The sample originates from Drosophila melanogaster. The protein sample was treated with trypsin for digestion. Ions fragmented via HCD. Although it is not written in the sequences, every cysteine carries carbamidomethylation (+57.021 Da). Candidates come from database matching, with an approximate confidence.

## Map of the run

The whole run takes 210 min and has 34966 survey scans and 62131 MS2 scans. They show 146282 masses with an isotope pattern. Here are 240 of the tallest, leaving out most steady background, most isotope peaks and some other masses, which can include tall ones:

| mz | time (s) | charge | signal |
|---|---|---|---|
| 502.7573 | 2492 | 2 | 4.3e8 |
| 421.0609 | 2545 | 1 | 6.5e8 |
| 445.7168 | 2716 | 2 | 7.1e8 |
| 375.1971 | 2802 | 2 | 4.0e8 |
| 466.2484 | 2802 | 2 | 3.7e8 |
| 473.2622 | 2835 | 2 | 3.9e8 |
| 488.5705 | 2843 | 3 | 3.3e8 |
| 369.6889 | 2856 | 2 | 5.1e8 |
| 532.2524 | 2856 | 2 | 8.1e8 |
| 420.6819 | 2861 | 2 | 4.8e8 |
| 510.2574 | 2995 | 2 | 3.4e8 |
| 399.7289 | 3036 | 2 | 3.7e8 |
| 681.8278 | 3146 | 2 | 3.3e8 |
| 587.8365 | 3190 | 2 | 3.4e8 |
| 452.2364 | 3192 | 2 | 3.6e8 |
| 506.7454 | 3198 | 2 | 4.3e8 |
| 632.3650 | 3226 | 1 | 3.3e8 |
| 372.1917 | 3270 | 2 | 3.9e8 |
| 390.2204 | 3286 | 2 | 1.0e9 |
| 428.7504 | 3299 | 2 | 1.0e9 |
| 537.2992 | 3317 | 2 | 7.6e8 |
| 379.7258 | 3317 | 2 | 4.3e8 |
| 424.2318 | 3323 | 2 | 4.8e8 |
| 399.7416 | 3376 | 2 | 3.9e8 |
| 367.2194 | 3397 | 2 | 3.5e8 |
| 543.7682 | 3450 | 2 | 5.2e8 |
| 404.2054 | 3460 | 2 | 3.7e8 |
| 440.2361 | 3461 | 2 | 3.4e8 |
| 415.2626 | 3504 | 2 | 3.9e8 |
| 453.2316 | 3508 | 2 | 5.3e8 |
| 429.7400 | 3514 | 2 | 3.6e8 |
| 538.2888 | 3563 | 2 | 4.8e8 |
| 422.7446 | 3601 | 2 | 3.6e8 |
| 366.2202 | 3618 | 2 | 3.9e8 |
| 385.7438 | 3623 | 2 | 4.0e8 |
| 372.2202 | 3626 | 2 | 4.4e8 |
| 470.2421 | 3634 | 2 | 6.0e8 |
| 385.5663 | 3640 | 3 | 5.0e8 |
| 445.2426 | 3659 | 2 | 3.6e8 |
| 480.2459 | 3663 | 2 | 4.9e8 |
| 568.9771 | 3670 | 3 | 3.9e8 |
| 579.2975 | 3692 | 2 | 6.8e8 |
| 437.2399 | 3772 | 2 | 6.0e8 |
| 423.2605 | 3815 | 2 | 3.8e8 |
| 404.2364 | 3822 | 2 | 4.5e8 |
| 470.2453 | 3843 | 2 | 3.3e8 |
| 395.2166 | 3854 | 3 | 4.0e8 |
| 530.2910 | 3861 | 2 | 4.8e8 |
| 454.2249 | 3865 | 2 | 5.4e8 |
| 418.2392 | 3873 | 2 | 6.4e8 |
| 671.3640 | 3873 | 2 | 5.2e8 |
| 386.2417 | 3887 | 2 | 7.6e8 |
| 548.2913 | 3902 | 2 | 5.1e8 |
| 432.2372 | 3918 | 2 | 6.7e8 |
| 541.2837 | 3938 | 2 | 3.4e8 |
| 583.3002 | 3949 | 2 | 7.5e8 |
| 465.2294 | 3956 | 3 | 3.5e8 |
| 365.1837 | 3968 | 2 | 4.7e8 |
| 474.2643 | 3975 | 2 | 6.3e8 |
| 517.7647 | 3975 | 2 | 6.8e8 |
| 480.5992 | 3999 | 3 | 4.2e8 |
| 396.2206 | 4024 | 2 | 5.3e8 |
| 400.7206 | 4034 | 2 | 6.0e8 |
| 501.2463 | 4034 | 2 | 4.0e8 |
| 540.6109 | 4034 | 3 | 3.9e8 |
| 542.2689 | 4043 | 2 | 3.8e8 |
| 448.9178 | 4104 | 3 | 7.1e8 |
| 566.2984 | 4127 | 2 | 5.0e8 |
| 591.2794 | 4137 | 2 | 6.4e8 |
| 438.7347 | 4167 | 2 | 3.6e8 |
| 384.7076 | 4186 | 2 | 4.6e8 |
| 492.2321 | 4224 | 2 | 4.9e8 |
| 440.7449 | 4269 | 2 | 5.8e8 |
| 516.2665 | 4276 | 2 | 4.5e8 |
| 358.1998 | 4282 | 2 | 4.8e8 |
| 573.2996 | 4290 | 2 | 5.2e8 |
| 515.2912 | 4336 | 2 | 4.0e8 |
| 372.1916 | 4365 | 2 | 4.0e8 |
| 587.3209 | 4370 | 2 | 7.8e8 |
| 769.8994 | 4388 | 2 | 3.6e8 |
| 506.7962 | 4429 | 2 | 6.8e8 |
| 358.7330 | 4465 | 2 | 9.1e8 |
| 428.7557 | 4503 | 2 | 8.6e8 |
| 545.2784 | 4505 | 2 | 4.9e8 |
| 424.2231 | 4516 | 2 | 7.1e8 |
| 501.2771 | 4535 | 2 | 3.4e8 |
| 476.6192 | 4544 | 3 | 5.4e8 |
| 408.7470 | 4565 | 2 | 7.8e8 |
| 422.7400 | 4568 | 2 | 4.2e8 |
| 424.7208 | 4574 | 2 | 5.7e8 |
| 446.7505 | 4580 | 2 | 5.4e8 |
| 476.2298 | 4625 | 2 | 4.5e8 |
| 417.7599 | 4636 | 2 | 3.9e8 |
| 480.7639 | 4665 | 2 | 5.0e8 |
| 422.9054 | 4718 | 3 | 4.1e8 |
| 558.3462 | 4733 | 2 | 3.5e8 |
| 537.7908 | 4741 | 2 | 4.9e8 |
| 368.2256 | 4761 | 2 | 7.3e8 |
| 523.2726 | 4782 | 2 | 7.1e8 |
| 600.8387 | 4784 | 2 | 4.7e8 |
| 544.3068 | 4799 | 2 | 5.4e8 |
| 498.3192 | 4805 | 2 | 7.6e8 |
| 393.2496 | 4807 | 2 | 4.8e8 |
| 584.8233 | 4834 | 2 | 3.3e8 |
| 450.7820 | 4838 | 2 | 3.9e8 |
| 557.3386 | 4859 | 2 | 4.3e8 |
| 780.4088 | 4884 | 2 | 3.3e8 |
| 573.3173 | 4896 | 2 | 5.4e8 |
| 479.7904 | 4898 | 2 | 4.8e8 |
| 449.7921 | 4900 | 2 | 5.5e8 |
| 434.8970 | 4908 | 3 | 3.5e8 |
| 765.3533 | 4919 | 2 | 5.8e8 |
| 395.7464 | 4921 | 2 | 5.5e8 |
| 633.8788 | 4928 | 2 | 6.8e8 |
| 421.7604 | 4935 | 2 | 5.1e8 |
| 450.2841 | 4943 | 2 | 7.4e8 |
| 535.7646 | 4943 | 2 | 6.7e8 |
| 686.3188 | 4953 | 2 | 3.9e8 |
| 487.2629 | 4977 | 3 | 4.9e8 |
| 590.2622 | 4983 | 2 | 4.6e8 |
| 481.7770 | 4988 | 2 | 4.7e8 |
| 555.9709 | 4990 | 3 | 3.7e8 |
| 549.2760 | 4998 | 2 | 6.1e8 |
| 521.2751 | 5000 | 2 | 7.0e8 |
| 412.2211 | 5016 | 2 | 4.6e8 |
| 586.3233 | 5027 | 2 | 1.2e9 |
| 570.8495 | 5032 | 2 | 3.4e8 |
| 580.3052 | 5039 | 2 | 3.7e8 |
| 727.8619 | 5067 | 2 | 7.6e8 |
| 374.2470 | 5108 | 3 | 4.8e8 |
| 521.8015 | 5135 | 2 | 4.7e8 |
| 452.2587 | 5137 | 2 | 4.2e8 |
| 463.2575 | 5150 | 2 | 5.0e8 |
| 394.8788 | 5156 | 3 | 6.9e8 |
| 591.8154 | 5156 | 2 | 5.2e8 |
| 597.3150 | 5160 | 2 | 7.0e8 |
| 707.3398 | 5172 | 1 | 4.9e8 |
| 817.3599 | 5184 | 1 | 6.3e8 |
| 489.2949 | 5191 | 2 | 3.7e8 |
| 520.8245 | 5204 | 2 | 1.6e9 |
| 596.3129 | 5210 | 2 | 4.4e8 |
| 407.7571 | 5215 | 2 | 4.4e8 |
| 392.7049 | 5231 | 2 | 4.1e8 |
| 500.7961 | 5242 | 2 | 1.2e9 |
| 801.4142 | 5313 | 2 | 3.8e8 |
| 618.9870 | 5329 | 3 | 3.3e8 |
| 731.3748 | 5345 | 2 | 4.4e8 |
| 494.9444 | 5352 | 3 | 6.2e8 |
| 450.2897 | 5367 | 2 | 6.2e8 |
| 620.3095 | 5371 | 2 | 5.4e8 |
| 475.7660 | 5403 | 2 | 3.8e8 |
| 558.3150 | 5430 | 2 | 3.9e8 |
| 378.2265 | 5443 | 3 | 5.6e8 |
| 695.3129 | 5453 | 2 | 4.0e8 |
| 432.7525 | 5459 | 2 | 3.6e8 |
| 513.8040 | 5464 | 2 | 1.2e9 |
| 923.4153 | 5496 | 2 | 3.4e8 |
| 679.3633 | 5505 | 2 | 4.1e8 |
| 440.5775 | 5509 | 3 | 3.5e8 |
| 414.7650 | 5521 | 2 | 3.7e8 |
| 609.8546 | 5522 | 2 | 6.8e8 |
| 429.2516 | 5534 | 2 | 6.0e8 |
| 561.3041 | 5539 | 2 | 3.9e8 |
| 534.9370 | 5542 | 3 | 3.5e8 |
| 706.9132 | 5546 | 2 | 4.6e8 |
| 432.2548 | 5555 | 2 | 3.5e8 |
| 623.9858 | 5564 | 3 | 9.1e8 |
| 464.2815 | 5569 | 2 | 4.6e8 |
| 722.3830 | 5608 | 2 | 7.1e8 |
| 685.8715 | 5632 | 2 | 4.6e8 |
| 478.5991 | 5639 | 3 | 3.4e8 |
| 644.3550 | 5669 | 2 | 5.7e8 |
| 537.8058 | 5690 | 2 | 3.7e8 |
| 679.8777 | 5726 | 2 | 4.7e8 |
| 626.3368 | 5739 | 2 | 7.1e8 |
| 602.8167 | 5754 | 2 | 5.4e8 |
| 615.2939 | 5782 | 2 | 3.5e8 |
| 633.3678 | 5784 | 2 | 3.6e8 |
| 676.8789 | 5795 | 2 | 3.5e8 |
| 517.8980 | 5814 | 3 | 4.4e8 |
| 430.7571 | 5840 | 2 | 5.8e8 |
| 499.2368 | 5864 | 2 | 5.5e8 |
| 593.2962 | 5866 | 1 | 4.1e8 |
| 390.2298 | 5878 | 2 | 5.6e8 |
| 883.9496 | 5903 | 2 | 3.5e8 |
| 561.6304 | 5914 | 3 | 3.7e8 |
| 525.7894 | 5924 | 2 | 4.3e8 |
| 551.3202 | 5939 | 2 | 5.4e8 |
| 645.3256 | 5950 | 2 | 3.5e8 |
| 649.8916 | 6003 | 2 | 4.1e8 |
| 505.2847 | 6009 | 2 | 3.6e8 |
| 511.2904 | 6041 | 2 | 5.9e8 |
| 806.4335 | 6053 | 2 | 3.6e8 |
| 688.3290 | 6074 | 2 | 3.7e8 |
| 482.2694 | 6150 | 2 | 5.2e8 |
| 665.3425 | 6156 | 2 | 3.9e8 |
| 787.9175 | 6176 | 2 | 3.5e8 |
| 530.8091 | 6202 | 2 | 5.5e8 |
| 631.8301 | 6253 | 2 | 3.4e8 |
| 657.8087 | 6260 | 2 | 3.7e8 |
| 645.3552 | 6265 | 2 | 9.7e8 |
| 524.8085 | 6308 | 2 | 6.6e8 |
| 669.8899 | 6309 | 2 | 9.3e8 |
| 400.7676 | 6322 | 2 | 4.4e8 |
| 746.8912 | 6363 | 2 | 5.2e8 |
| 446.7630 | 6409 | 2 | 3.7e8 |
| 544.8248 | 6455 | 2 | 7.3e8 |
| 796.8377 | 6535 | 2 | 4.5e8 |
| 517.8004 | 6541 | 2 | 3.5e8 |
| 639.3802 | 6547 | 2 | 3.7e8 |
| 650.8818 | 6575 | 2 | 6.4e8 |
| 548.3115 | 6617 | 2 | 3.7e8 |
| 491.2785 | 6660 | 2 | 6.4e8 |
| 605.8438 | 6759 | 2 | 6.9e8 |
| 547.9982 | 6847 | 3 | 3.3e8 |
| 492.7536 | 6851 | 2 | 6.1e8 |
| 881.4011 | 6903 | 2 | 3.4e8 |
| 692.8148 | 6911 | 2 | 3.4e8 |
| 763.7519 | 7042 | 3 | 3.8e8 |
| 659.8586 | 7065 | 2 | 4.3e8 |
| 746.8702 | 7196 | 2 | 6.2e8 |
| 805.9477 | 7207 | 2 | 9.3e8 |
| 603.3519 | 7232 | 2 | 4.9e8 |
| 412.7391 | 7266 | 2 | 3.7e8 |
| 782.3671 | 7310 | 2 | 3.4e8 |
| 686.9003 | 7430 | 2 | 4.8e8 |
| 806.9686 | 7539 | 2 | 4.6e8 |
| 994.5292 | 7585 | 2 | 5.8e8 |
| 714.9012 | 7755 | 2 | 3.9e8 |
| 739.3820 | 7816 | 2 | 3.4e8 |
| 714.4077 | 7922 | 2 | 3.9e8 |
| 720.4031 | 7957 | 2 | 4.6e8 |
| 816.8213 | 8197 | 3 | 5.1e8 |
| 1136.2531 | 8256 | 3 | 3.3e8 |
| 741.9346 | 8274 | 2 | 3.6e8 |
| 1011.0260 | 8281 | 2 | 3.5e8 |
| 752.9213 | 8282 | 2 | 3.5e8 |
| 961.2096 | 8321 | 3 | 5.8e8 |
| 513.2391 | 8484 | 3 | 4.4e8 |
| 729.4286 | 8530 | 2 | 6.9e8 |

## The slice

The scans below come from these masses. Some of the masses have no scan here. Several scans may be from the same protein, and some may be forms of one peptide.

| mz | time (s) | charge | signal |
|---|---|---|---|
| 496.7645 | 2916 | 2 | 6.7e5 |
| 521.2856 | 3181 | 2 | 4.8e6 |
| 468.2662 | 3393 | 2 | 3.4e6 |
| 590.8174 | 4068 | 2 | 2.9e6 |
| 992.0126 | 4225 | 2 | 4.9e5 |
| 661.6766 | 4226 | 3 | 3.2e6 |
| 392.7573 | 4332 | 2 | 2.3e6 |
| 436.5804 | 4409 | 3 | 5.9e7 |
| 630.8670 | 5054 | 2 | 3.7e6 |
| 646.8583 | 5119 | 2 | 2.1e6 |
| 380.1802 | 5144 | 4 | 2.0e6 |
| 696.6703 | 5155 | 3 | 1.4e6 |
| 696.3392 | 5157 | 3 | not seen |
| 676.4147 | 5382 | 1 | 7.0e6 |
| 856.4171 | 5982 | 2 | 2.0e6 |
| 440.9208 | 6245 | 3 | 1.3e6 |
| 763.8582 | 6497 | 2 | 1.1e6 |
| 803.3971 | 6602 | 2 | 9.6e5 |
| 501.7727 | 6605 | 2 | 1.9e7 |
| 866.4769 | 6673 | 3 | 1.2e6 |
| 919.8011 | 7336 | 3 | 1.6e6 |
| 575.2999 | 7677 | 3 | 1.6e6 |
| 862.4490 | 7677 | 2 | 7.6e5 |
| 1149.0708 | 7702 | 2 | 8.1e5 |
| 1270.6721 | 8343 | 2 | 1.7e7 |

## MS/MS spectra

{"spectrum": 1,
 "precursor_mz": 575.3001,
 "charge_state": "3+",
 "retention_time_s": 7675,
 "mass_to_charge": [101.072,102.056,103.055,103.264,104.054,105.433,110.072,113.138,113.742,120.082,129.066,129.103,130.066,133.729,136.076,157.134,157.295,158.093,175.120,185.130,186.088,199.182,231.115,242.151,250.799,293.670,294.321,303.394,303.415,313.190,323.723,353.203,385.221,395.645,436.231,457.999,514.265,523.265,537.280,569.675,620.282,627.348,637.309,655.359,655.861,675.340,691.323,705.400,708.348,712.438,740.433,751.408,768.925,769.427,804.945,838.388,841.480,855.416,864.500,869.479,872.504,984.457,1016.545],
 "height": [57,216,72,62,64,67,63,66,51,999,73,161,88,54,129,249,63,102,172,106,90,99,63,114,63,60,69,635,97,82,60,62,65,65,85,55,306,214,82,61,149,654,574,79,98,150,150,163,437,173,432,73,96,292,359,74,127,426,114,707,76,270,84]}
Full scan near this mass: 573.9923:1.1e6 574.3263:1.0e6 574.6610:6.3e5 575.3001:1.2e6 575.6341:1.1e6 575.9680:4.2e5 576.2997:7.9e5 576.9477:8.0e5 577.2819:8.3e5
Identified fragments:
102.056: imm E
120.082: imm F
158.093: y1-NH3
175.120: y1
186.088: AN internal
385.221: b3
436.231: y3
514.265: b4
523.265: y4
620.282: y5-NH3
627.348: b5
637.309: y5
691.323: y6-NH3
708.348: y6
712.438: a6
740.433: b6
838.388: y7-NH3
841.480: a7
855.416: y7
869.479: b7
984.457: y8
1016.545: b8
Peptide matches: {"RLDEILEFANSNFR": 0.99}
From: Leukotriene A(4) hydrolase (pepCG10602, Q9VJ39)

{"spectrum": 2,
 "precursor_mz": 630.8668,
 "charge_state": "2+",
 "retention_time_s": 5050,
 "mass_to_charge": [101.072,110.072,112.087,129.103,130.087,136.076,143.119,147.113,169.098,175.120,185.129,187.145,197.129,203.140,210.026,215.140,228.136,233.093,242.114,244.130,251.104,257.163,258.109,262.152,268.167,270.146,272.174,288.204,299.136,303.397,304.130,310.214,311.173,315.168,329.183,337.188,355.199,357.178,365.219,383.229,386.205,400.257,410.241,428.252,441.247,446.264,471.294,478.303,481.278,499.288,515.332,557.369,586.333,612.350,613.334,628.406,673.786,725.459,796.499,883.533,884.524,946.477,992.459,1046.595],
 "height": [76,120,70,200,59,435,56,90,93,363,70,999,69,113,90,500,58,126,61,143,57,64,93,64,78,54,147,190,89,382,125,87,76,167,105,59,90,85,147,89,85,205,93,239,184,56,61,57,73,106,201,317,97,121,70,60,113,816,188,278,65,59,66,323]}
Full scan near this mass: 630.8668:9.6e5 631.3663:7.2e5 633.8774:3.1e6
Identified fragments:
129.103: y1-H2O
130.087: y1-NH3
136.076: imm Y
147.113: y1
169.098: AP internal
187.145: a2
197.129: b2-H2O
215.140: b2
233.093: YS-H2O internal
251.104: YS internal
268.167: APV internal
310.214: PVI internal
337.188: APAP internal
365.219: PAPV internal
478.303: PAPVI internal
557.369: y5
628.406: y6
725.459: y7
796.499: y8
883.533: y9
1046.595: y10
Peptide matches: {"TLYSAPAPVITK": 0.99}
From: Uncharacterized protein (Dmel\CG8543, Q9VS75)

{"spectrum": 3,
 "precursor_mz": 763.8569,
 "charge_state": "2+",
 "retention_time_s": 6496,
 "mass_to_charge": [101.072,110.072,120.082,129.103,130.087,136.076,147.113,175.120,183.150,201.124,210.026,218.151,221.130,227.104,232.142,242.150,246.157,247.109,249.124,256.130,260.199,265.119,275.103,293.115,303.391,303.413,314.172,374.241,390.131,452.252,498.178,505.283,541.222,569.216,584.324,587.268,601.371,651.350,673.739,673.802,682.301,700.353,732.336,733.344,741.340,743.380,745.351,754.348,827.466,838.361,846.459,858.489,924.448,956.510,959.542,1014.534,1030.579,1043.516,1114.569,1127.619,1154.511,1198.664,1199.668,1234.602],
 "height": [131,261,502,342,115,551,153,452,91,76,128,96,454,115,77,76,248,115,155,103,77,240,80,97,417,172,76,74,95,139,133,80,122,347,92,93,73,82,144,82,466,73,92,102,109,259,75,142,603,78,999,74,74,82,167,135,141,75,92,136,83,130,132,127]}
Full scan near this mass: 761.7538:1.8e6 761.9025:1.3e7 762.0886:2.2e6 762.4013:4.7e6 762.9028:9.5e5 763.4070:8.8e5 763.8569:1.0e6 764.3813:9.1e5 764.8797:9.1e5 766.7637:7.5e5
Identified fragments:
136.076: imm Y
175.120: y1
265.119: a2
275.103: b2-H2O
293.115: b2
314.172: ELA internal
390.131: b3-H2O
601.371: y5
827.466: y7
956.510: y8
1234.602: y10
Peptide matches: {"EYDYEPELAELR": 0.90}
From: HL01062p (nebu, Q9VU17)

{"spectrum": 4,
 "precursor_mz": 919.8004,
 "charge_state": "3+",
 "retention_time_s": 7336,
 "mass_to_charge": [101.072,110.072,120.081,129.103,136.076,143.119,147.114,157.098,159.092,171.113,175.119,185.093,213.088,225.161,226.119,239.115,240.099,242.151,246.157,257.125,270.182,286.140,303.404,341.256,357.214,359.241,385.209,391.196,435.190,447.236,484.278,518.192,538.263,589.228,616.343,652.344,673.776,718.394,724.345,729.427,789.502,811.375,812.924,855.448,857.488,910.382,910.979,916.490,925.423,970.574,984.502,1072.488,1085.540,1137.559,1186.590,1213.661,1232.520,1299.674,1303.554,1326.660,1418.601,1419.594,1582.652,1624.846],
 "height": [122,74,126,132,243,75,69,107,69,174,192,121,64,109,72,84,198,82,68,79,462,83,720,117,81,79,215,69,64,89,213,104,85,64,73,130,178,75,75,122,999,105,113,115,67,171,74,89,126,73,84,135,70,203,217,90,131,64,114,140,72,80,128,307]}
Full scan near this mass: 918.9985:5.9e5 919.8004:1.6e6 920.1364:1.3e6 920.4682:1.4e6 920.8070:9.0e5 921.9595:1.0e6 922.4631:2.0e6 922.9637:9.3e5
Identified fragments:
101.072: imm Q
110.072: imm H
129.103: y1-H2O
136.076: imm Y
143.119: a2
147.114: y1
159.092: imm W
171.113: b2
270.182: b3
435.190: PSSY internal
447.236: y3
484.278: b5
718.394: y6
812.924: y14^2
855.448: y7
984.502: y8
1085.540: y9
1137.559: y20^2
1186.590: y10
1299.674: y11
1624.846: y14
Peptide matches: {"LGVVDPSSYSQPDLITTEHSALNWK": 0.99}
From: Leukotriene A(4) hydrolase (pepCG10602, Q9VJ39)
Probable co-eluting peptide: QQYDACFNSWFSER/2 at m/z 919.39, with y1 175.119, b2 257.125, y3 391.196, y4 538.263, y5 724.345, y6 811.375, y7 925.423, y8 1072.488, y9 1232.520, y10 1303.554

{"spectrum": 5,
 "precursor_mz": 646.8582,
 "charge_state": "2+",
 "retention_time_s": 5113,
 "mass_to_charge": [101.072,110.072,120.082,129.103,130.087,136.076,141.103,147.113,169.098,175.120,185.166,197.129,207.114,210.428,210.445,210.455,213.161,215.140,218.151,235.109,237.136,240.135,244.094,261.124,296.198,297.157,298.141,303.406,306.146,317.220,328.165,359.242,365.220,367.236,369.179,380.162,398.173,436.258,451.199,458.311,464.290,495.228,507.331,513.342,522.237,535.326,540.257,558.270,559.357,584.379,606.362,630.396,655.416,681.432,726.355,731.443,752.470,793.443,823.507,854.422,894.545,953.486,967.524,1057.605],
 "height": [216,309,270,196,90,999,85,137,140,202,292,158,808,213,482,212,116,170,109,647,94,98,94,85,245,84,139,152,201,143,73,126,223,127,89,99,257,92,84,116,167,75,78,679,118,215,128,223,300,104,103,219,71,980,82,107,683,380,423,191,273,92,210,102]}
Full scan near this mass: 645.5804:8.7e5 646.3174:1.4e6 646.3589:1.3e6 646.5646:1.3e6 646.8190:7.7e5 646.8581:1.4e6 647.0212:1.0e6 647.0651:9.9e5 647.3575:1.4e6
Identified fragments:
120.082: imm F
129.103: y1-H2O
130.087: y1-NH3
136.076: imm Y
141.103: AP-CO internal
147.113: y1
169.098: AP internal
197.129: PV internal
207.114: a2
218.151: y2
235.109: b2
240.135: AAP internal
296.198: PVV internal
306.146: YAA internal
317.220: y3
365.220: PAPV internal
367.236: APVV internal
380.162: b3-H2O
398.173: b3
451.199: b4-H2O
464.290: PAPVV internal
513.342: y5
522.237: b5-H2O
535.326: PAPVVA internal
584.379: y6
681.432: y7
752.470: y8
823.507: y9
894.545: y10
1057.605: y11
Peptide matches: {"SFYAAAPAPVVAK isolated at M+1": 0.99}
From: Uncharacterized protein (Dmel\CG8543, Q9VS75)

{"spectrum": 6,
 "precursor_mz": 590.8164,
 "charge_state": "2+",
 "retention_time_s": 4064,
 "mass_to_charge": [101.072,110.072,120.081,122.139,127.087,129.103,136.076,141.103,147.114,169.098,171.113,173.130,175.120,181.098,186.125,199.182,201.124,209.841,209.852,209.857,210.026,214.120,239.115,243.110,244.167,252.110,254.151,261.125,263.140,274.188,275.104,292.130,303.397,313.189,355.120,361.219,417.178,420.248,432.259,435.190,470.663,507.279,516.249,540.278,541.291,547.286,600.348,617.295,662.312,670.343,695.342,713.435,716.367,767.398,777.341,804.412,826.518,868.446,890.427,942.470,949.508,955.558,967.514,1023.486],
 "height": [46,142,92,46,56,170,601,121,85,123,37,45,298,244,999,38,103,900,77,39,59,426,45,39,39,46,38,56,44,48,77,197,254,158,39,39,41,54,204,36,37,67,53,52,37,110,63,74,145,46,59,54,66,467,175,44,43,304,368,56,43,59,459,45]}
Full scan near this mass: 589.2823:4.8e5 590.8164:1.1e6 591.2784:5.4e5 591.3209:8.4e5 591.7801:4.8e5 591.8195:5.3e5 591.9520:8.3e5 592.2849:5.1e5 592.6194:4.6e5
Identified fragments:
129.103: y1-H2O
136.076: imm Y
147.114: y1
173.130: VT-CO internal
186.125: a2
201.124: VT internal
214.120: b2
261.125: PY internal
313.189: b3
420.248: y4
435.190: PYSS internal
507.279: y5
670.343: y6
767.398: y7
868.446: y8
949.508: y9-H2O
967.514: y9
Peptide matches: {"NVVTPYSSVSK": 0.99}
From: Uncharacterized protein (Dmel\CG8543, Q9VS75)
Probable co-eluting peptide: YQLDDDASVR/2 at m/z 591.28, with y1 175.120, y2 274.188, b2 292.130, y3 361.219, y4 432.259, y5 547.286, y6 662.312, y7 777.341, y8 890.427

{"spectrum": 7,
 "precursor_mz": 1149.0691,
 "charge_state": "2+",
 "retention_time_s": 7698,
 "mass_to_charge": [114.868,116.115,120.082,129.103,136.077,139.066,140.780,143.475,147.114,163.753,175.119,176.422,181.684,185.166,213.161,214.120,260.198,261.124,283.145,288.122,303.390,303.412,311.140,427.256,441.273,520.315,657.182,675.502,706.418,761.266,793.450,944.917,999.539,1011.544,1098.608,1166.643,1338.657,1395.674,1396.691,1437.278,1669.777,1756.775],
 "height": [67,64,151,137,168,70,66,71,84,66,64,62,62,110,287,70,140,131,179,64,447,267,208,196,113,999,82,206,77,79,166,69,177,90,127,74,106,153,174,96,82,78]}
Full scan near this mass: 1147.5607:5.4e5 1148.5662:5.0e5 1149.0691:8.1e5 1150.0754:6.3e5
Identified fragments:
120.082: imm F
129.103: y1-H2O
136.077: imm Y
147.114: y1
185.166: a2
213.161: b2
260.198: y2
261.124: PY internal
427.256: b4
520.315: y4
706.418: y6
793.450: y7
1011.544: y9
1338.657: y12
1395.674: y13
1669.777: y15
1756.775: y16
Peptide matches: {"LVVDLSNCGPDDAFSSVPYIK isolated at M+1": 0.99}
From: Leukotriene A(4) hydrolase (pepCG10602, Q9VJ39)

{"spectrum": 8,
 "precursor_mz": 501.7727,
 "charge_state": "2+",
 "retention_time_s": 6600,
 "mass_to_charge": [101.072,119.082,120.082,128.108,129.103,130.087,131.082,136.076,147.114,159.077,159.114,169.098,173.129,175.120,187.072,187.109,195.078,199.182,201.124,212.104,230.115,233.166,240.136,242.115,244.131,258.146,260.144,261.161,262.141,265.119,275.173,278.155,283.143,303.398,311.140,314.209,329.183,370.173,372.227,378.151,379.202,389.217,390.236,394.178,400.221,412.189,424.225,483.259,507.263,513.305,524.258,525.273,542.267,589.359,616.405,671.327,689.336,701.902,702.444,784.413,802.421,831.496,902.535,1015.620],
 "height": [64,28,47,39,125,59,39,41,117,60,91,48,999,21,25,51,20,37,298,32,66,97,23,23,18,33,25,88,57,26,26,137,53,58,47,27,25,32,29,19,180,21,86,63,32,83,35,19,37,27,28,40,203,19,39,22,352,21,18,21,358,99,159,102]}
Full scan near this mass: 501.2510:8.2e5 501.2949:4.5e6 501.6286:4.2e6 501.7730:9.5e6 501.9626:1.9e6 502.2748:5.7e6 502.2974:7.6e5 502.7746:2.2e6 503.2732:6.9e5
Identified fragments: none made
Peptide matches: unknown
Seems to contain ions of: VSATQLASQLIKDK/3 at m/z 501.29, with y1 147.114, b2 187.109, b3 258.146, y2 262.141, y3 390.236, y5 616.405, y7 831.496, y8 902.535, y9 1015.620

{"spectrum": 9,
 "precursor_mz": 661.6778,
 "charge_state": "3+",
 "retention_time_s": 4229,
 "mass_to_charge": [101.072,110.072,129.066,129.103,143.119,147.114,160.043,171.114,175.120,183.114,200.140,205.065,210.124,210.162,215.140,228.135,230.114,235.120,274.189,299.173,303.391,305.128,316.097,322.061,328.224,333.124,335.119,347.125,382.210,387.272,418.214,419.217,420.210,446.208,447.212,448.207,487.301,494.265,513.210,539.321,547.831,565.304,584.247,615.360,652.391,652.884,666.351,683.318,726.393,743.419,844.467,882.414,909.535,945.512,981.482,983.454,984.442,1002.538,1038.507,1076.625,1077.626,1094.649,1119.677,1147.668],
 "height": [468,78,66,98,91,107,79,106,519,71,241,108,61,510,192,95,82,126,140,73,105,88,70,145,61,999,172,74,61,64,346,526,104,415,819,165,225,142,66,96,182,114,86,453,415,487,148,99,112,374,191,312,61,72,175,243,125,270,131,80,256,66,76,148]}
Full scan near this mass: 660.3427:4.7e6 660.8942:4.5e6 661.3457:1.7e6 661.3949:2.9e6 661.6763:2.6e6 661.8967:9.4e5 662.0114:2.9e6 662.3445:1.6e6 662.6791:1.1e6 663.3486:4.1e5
Identified fragments:
101.072: imm Q
110.072: imm H
143.119: a2
171.114: b2
175.120: y1
228.135: AVG internal
274.189: y2
299.173: b3
487.301: y4
513.210: PHYD internal
584.247: PHYDA internal
615.360: y5
683.318: PHYDAV internal
726.393: y6-NH3
743.419: y6
844.467: y7
882.414: b8
945.512: y8
981.482: b9
1002.538: y9
1038.507: b10
Peptide matches: {"VAQPHYDAVGTTQQNVVR": 0.99}
From: Uncharacterized protein (Dmel\CG8543, Q9VS75)

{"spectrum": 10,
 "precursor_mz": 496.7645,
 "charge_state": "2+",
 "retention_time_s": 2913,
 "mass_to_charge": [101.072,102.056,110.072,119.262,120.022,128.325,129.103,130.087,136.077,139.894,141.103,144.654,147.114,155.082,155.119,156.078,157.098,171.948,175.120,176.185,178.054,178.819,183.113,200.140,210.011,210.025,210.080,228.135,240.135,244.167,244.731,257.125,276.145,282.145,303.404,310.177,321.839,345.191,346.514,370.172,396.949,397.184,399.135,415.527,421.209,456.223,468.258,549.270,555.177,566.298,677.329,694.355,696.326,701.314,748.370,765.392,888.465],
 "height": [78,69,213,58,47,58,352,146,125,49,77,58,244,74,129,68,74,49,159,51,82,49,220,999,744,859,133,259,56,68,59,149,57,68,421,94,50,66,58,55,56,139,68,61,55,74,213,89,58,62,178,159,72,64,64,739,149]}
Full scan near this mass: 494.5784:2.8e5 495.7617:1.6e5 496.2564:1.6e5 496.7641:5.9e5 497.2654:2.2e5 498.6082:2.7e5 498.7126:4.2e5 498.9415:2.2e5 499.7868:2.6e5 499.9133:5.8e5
Identified fragments:
101.072: imm Q
129.103: y1-H2O
130.087: y1-NH3
136.077: imm Y
147.114: y1
200.140: a2
228.135: b2
282.145: b3-NH3
310.177: y2
421.209: y3-NH3
456.223: AQQQ internal
549.270: y4-NH3
566.298: y4
677.329: y5-NH3
694.355: y5
748.370: y6-NH3
765.392: y6
Peptide matches: {"NLAQQQYK": 0.99}
From: Tiggrin (Tig, Q9VMD9)

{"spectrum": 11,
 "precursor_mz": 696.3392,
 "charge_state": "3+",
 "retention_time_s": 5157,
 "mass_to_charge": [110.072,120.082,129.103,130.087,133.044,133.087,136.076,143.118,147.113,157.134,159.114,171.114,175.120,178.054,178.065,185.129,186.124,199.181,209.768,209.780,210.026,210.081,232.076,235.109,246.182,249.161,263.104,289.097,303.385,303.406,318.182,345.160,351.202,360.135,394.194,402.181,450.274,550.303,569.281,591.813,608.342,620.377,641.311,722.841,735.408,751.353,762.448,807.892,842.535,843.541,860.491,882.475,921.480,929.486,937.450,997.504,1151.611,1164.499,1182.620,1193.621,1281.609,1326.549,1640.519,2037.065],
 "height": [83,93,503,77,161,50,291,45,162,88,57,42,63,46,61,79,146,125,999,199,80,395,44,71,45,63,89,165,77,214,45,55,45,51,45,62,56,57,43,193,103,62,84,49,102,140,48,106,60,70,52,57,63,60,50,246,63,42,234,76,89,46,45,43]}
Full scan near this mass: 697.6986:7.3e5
Identified fragments:
120.082: imm F
133.044: imm C(cam)
136.076: imm Y
157.134: a2
175.120: y1
185.129: b2
345.160: b3
550.303: y4
569.281: y9^2
641.311: y11^2
722.841: y12^2
751.353: y13^2
807.892: y14^2
921.480: y7
1281.609: y11
Peptide matches: {"LACQLGYSGSENEKEVFR": 0.99}
From: carboxylesterase (alpha-Est1, Q9VIC3)

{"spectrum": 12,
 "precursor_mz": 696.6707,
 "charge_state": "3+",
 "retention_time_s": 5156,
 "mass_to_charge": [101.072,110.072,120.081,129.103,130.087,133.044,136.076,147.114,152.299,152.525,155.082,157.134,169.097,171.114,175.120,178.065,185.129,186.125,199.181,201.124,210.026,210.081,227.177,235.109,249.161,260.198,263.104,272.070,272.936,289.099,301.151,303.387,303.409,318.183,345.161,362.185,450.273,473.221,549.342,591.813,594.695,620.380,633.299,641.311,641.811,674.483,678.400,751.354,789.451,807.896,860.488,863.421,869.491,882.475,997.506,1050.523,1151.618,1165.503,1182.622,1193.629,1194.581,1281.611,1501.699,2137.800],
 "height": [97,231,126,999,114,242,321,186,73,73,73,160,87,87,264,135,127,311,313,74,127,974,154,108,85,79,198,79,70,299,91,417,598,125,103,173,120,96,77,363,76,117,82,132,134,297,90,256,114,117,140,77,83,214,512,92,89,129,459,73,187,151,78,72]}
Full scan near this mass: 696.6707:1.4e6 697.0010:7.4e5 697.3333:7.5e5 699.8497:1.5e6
Identified fragments:
101.072: imm Q
120.081: imm F
133.044: imm C(cam)
136.076: imm Y
157.134: a2
175.120: y1
185.129: b2
345.161: b3
473.221: b4
641.311: y11^2
641.811: y11^2 isotope
678.400: y5
751.354: y13^2
807.896: y14^2
1050.523: y8
1194.581: y10
1281.611: y11
1501.699: y13
Peptide matches: {"LACQLGYSGSENEKEVFR isolated at M+1": 0.99}
From: carboxylesterase (alpha-Est1, Q9VIC3)

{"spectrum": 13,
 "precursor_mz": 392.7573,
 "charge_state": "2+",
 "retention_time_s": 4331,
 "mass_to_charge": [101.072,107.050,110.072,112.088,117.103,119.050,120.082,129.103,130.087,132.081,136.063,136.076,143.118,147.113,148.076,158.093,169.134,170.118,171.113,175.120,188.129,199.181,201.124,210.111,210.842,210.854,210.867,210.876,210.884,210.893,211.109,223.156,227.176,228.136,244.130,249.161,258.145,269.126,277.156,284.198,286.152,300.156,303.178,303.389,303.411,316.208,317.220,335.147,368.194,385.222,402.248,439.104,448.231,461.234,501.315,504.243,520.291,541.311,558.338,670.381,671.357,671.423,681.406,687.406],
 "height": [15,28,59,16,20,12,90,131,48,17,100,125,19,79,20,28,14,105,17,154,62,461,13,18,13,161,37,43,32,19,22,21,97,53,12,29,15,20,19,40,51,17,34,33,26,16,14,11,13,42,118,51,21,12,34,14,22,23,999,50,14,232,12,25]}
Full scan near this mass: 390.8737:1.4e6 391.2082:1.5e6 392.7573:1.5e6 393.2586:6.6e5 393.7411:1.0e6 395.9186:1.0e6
Identified fragments:
101.072: imm Q
112.088: imm R-NH3
143.118: LG-CO internal
158.093: y1-NH3
171.113: LG internal
175.120: y1
199.181: a2
227.176: b2
228.136: VQ internal
284.198: b3
286.152: y2-NH3
303.178: y2
385.222: y3-NH3
402.248: y3
501.315: y4
541.311: y5-NH3
558.338: y5
671.423: y6
Peptide matches: {"LLGVVQR": 0.99}
From: Tiggrin (Tig, Q9VMD9)

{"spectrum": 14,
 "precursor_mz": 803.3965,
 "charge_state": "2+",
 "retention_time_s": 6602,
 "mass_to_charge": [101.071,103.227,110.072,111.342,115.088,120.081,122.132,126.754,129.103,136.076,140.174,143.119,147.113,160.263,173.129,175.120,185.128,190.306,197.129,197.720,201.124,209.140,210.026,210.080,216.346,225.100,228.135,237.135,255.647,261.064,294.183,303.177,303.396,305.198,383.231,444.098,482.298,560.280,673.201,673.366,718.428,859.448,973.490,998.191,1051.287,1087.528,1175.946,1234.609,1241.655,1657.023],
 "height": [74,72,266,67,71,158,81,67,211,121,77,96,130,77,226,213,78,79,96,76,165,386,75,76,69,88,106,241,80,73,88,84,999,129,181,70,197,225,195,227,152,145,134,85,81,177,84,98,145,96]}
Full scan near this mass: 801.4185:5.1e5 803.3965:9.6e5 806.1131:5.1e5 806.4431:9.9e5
Identified fragments:
101.071: imm Q
120.081: imm F
173.129: a2
175.120: y1
201.124: b2
303.177: y2
560.280: y4
673.366: y5
859.448: y6
973.490: y7
1087.528: y8
1234.609: y9
Peptide matches: {"ISNGFNNWLEQQR": 0.99}
From: Tiggrin (Tig, Q9VMD9)

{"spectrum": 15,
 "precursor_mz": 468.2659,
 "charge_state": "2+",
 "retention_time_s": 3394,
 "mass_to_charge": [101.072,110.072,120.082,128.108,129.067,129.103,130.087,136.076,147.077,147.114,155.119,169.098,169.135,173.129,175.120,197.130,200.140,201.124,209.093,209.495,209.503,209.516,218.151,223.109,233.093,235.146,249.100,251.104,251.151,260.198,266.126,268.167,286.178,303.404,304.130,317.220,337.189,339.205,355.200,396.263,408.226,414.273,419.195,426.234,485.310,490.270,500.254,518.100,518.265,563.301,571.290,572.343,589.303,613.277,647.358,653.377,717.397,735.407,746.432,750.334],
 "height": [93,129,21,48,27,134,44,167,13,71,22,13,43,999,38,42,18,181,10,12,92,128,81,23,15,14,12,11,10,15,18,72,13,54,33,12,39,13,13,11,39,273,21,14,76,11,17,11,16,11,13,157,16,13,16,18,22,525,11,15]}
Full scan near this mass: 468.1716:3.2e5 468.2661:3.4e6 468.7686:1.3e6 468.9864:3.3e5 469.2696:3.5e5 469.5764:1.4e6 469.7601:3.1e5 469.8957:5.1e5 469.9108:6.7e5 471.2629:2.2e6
Identified fragments:
129.103: y1-H2O
130.087: y1-NH3
136.076: imm Y
147.114: y1
169.098: AP internal
169.135: PV-CO internal
173.129: a2
197.130: PV internal
200.140: y2-H2O
201.124: b2
218.151: y2
223.109: YS-CO internal
233.093: YS-H2O internal
251.104: YS internal
268.167: APV internal
317.220: y3
339.205: APVA internal
355.200: SAPV internal
396.263: y4-H2O
414.273: y4
419.195: YSAP internal
485.310: y5
572.343: y6
717.397: y7-H2O
735.407: y7
Peptide matches: {"TVYSAPVAK": 0.99}
From: Uncharacterized protein (Dmel\CG8543, Q9VS75)

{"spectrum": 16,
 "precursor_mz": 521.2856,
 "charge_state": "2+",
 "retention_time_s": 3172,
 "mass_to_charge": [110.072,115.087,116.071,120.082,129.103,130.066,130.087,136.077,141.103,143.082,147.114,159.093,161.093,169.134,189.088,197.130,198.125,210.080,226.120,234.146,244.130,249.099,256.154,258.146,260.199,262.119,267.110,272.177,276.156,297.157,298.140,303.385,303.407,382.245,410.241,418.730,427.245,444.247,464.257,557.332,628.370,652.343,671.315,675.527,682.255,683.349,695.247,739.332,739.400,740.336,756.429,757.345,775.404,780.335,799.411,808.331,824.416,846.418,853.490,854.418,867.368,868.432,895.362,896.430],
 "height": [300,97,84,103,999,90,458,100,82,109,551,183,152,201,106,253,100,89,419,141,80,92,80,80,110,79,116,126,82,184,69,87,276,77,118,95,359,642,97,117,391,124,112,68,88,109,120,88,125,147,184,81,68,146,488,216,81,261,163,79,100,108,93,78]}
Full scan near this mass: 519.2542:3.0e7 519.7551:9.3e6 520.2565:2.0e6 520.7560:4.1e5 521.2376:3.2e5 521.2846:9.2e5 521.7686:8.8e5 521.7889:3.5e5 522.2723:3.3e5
Identified fragments:
129.103: y1-H2O
130.087: y1-NH3
147.114: y1
161.093: a2
189.088: b2
258.146: a3
276.156: y2
297.157: PQA internal
298.140: PAE internal
410.241: PQAI internal
418.730: y8-NH3^2
427.245: y8^2
444.247: y4
557.332: y5
628.370: y6
739.400: y7-NH3
756.429: y7
Peptide matches: {"STPQAIPAEK": 0.99}
From: HL01062p (nebu, Q9VU17)

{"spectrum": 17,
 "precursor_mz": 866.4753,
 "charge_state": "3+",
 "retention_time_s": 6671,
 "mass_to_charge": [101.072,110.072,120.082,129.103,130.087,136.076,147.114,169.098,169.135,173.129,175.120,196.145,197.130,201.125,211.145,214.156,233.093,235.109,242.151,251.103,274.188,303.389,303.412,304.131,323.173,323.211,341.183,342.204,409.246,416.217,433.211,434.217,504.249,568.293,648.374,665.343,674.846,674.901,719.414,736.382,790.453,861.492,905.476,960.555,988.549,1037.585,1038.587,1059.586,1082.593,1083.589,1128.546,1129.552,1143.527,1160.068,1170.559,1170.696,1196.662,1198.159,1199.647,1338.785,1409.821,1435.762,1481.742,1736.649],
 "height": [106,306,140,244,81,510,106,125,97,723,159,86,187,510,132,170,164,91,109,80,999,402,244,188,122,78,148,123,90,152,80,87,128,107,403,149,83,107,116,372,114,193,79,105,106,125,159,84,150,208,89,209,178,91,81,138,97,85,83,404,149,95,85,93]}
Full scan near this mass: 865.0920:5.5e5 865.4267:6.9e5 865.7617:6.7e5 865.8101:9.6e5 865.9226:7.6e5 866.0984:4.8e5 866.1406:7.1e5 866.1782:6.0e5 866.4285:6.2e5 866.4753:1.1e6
Identified fragments:
110.072: imm H
129.103: y1-H2O
130.087: y1-NH3
136.076: imm Y
147.114: y1
173.129: a2
201.125: b2
242.151: VAA internal
409.246: y3
433.211: b4-H2O
504.249: b5-H2O
568.293: PVYHA internal
648.374: y6
665.343: PAPVYH internal
719.414: y7
790.453: y8
861.492: y9
960.555: y10
1037.585: y21^2
1170.696: y12
1198.159: y24^2
1338.785: y14
1409.821: y15
Peptide matches: {"TVYSAPAPVYHAPAPLVAAAPAAYVK isolated at M+2": 0.90}
From: Uncharacterized protein (Dmel\CG8543, Q9VS75)

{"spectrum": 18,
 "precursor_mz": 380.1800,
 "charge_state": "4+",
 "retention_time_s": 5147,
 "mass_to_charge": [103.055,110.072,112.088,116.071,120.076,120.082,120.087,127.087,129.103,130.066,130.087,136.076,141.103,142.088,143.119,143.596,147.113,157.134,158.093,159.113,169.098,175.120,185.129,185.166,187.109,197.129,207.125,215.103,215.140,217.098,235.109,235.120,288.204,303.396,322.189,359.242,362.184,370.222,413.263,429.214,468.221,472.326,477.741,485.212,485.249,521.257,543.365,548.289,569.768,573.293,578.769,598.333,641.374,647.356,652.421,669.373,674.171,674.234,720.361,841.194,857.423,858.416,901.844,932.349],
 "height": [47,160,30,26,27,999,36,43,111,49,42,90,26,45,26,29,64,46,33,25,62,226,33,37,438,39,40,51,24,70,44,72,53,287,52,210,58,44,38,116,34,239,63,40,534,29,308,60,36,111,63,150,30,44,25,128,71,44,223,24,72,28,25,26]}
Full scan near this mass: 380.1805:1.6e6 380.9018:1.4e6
Identified fragments:
110.072: imm H
112.088: imm R-NH3
120.082: imm F
158.093: y1-NH3
175.120: y1
235.109: a2
322.189: y2
429.214: y6^2
477.741: y7^2
521.257: y8^2
569.768: y9-H2O^2
573.293: y4
578.769: y9^2
720.361: y5
857.423: y6
Peptide matches: {"FDVDSPHFNHFR": 0.99}
From: carboxylesterase (alpha-Est1, Q9VIC3)
Probable co-eluting peptide: RVNDIALAIR/3 at m/z 380.90, with y2 288.204, y3 359.242, b3 370.222, y4 472.326, b4 485.249, y5 543.365, b5 598.333, b6 669.373

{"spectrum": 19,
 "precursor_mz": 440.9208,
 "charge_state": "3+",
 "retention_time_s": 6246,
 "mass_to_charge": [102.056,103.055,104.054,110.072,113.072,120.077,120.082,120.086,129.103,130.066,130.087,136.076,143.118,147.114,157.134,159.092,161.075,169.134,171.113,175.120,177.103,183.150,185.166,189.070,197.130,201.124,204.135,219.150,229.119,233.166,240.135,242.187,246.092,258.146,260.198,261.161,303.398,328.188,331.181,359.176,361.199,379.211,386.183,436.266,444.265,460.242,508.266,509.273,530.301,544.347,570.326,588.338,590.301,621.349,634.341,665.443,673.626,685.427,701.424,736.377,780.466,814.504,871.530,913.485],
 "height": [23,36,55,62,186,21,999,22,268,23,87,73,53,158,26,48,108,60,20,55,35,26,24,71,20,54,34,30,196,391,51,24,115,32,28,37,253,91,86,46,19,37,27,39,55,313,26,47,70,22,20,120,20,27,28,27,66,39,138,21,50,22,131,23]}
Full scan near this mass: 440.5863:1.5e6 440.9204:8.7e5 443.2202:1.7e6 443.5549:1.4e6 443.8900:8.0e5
Identified fragments:
102.056: imm E
104.054: imm M
120.082: imm F
129.103: y1-H2O
130.087: y1-NH3
143.118: IG-CO internal
147.114: y1
161.075: GM-CO internal
171.113: IG internal
189.070: GM internal
233.166: a2
242.187: LK internal
246.092: GMG internal
258.146: y2-H2O
261.161: b2
359.176: IGMG internal
436.266: y8^2
460.242: y4
530.301: y10^2
570.326: y5-H2O
588.338: y5
701.424: y6
814.504: y7
871.530: y8
Peptide matches: {"FIGMGLLKPSEK isolated at M+1": 0.99}
From: Tiggrin (Tig, Q9VMD9)

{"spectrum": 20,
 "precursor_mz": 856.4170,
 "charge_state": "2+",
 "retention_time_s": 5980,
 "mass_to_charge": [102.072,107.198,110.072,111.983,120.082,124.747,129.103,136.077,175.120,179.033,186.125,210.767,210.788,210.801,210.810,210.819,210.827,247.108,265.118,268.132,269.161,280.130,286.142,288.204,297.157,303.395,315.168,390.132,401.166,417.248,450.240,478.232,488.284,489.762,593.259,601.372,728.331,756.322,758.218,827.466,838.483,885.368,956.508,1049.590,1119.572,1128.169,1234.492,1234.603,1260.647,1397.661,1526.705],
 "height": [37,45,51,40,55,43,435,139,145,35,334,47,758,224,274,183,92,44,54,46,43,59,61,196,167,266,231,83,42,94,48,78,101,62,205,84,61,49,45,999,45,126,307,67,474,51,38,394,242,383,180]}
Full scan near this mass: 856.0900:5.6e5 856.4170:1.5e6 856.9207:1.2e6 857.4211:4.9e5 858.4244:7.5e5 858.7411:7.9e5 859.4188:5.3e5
Compared with scan 3, the neutral mass is about 185.12 Da heavier. Recurring here: scan 3's y1, y5, y7, y8 and y10. Shifted by that mass: that scan's b2 to 478.232 (b4 here).
Identified fragments:
136.077: imm Y
175.120: y1
186.125: b2
288.204: y2
297.157: b3-H2O
315.168: b3
417.248: y3
450.240: a4
478.232: b4
488.284: y4
593.259: b5
601.372: y5
728.331: a6
756.322: b6
827.466: y7
885.368: b7
956.508: y8
1119.572: y9
1234.603: y10
1397.661: y11
1526.705: y12
Peptide matches: {"GKEYDYEPELAELR": 0.99}
From: HL01062p (nebu, Q9VU17)

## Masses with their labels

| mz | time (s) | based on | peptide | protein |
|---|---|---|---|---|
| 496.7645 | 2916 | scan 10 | NLAQQQYK | Tig |
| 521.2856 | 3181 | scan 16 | STPQAIPAEK | nebu |
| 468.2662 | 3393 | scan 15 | TVYSAPVAK | Uncharacterized protein (Q9VS75) |
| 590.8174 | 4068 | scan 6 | NVVTPYSSVSK | Uncharacterized protein (Q9VS75) |
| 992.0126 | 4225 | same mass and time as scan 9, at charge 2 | VAQPHYDAVGTTQQNVVR | Uncharacterized protein (Q9VS75) |
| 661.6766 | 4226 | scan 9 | VAQPHYDAVGTTQQNVVR | Uncharacterized protein (Q9VS75) |
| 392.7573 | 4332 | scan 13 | LLGVVQR | Tig |
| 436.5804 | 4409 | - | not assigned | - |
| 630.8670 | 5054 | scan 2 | TLYSAPAPVITK | Uncharacterized protein (Q9VS75) |
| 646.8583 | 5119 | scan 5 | SFYAAAPAPVVAK isolated at M+1 | Uncharacterized protein (Q9VS75) |
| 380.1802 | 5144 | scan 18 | FDVDSPHFNHFR | alpha-Est1 |
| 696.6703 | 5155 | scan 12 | LACQLGYSGSENEKEVFR isolated at M+1 | alpha-Est1 |
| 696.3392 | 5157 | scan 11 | LACQLGYSGSENEKEVFR | alpha-Est1 |
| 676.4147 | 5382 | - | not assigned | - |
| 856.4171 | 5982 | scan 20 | GKEYDYEPELAELR | nebu |
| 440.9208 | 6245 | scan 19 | FIGMGLLKPSEK isolated at M+1 | Tig |
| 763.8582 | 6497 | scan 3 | EYDYEPELAELR | nebu |
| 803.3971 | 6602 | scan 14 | ISNGFNNWLEQQR | Tig |
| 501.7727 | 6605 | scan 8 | not assigned | - |
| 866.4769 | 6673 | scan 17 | TVYSAPAPVYHAPAPLVAAAPAAYVK isolated at M+2 | Uncharacterized protein (Q9VS75) |
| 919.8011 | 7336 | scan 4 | LGVVDPSSYSQPDLITTEHSALNWK | Leukotriene A(4) hydrolase (Q9VJ39) |
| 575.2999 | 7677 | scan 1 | RLDEILEFANSNFR | Leukotriene A(4) hydrolase (Q9VJ39) |
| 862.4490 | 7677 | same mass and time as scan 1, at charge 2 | RLDEILEFANSNFR | Leukotriene A(4) hydrolase (Q9VJ39) |
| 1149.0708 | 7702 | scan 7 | LVVDLSNCGPDDAFSSVPYIK isolated at M+1 | Leukotriene A(4) hydrolase (Q9VJ39) |
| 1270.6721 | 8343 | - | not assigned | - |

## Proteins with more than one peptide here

- Scans 1, 4 and 7: 3 peptides of Leukotriene A(4) hydrolase (pepCG10602, Q9VJ39). These scans cover residues 75-99, 435-455 and 624-637 of its 684 residues.
- Scans 2, 5, 6, 9, 15 and 17: 6 peptides of Uncharacterized protein (Dmel\CG8543, Q9VS75). These scans cover residues 39-56, 68-78, 92-125 and 173-198 of its 219 residues.
- Scans 3, 16 and 20: 3 peptides of HL01062p (nebu, Q9VU17). These scans cover residues 285-298 and 530-539 of its 539 residues.
- Scans 10, 13, 14 and 19: 4 peptides of Tiggrin (Tig, Q9VMD9). These scans cover residues 355-361, 986-997, 1011-1018 and 1444-1456 of its 2188 residues.
- Scans 11, 12 and 18: 2 peptides of carboxylesterase (alpha-Est1, Q9VIC3). These scans cover residues 264-281 and 447-458 of its 565 residues.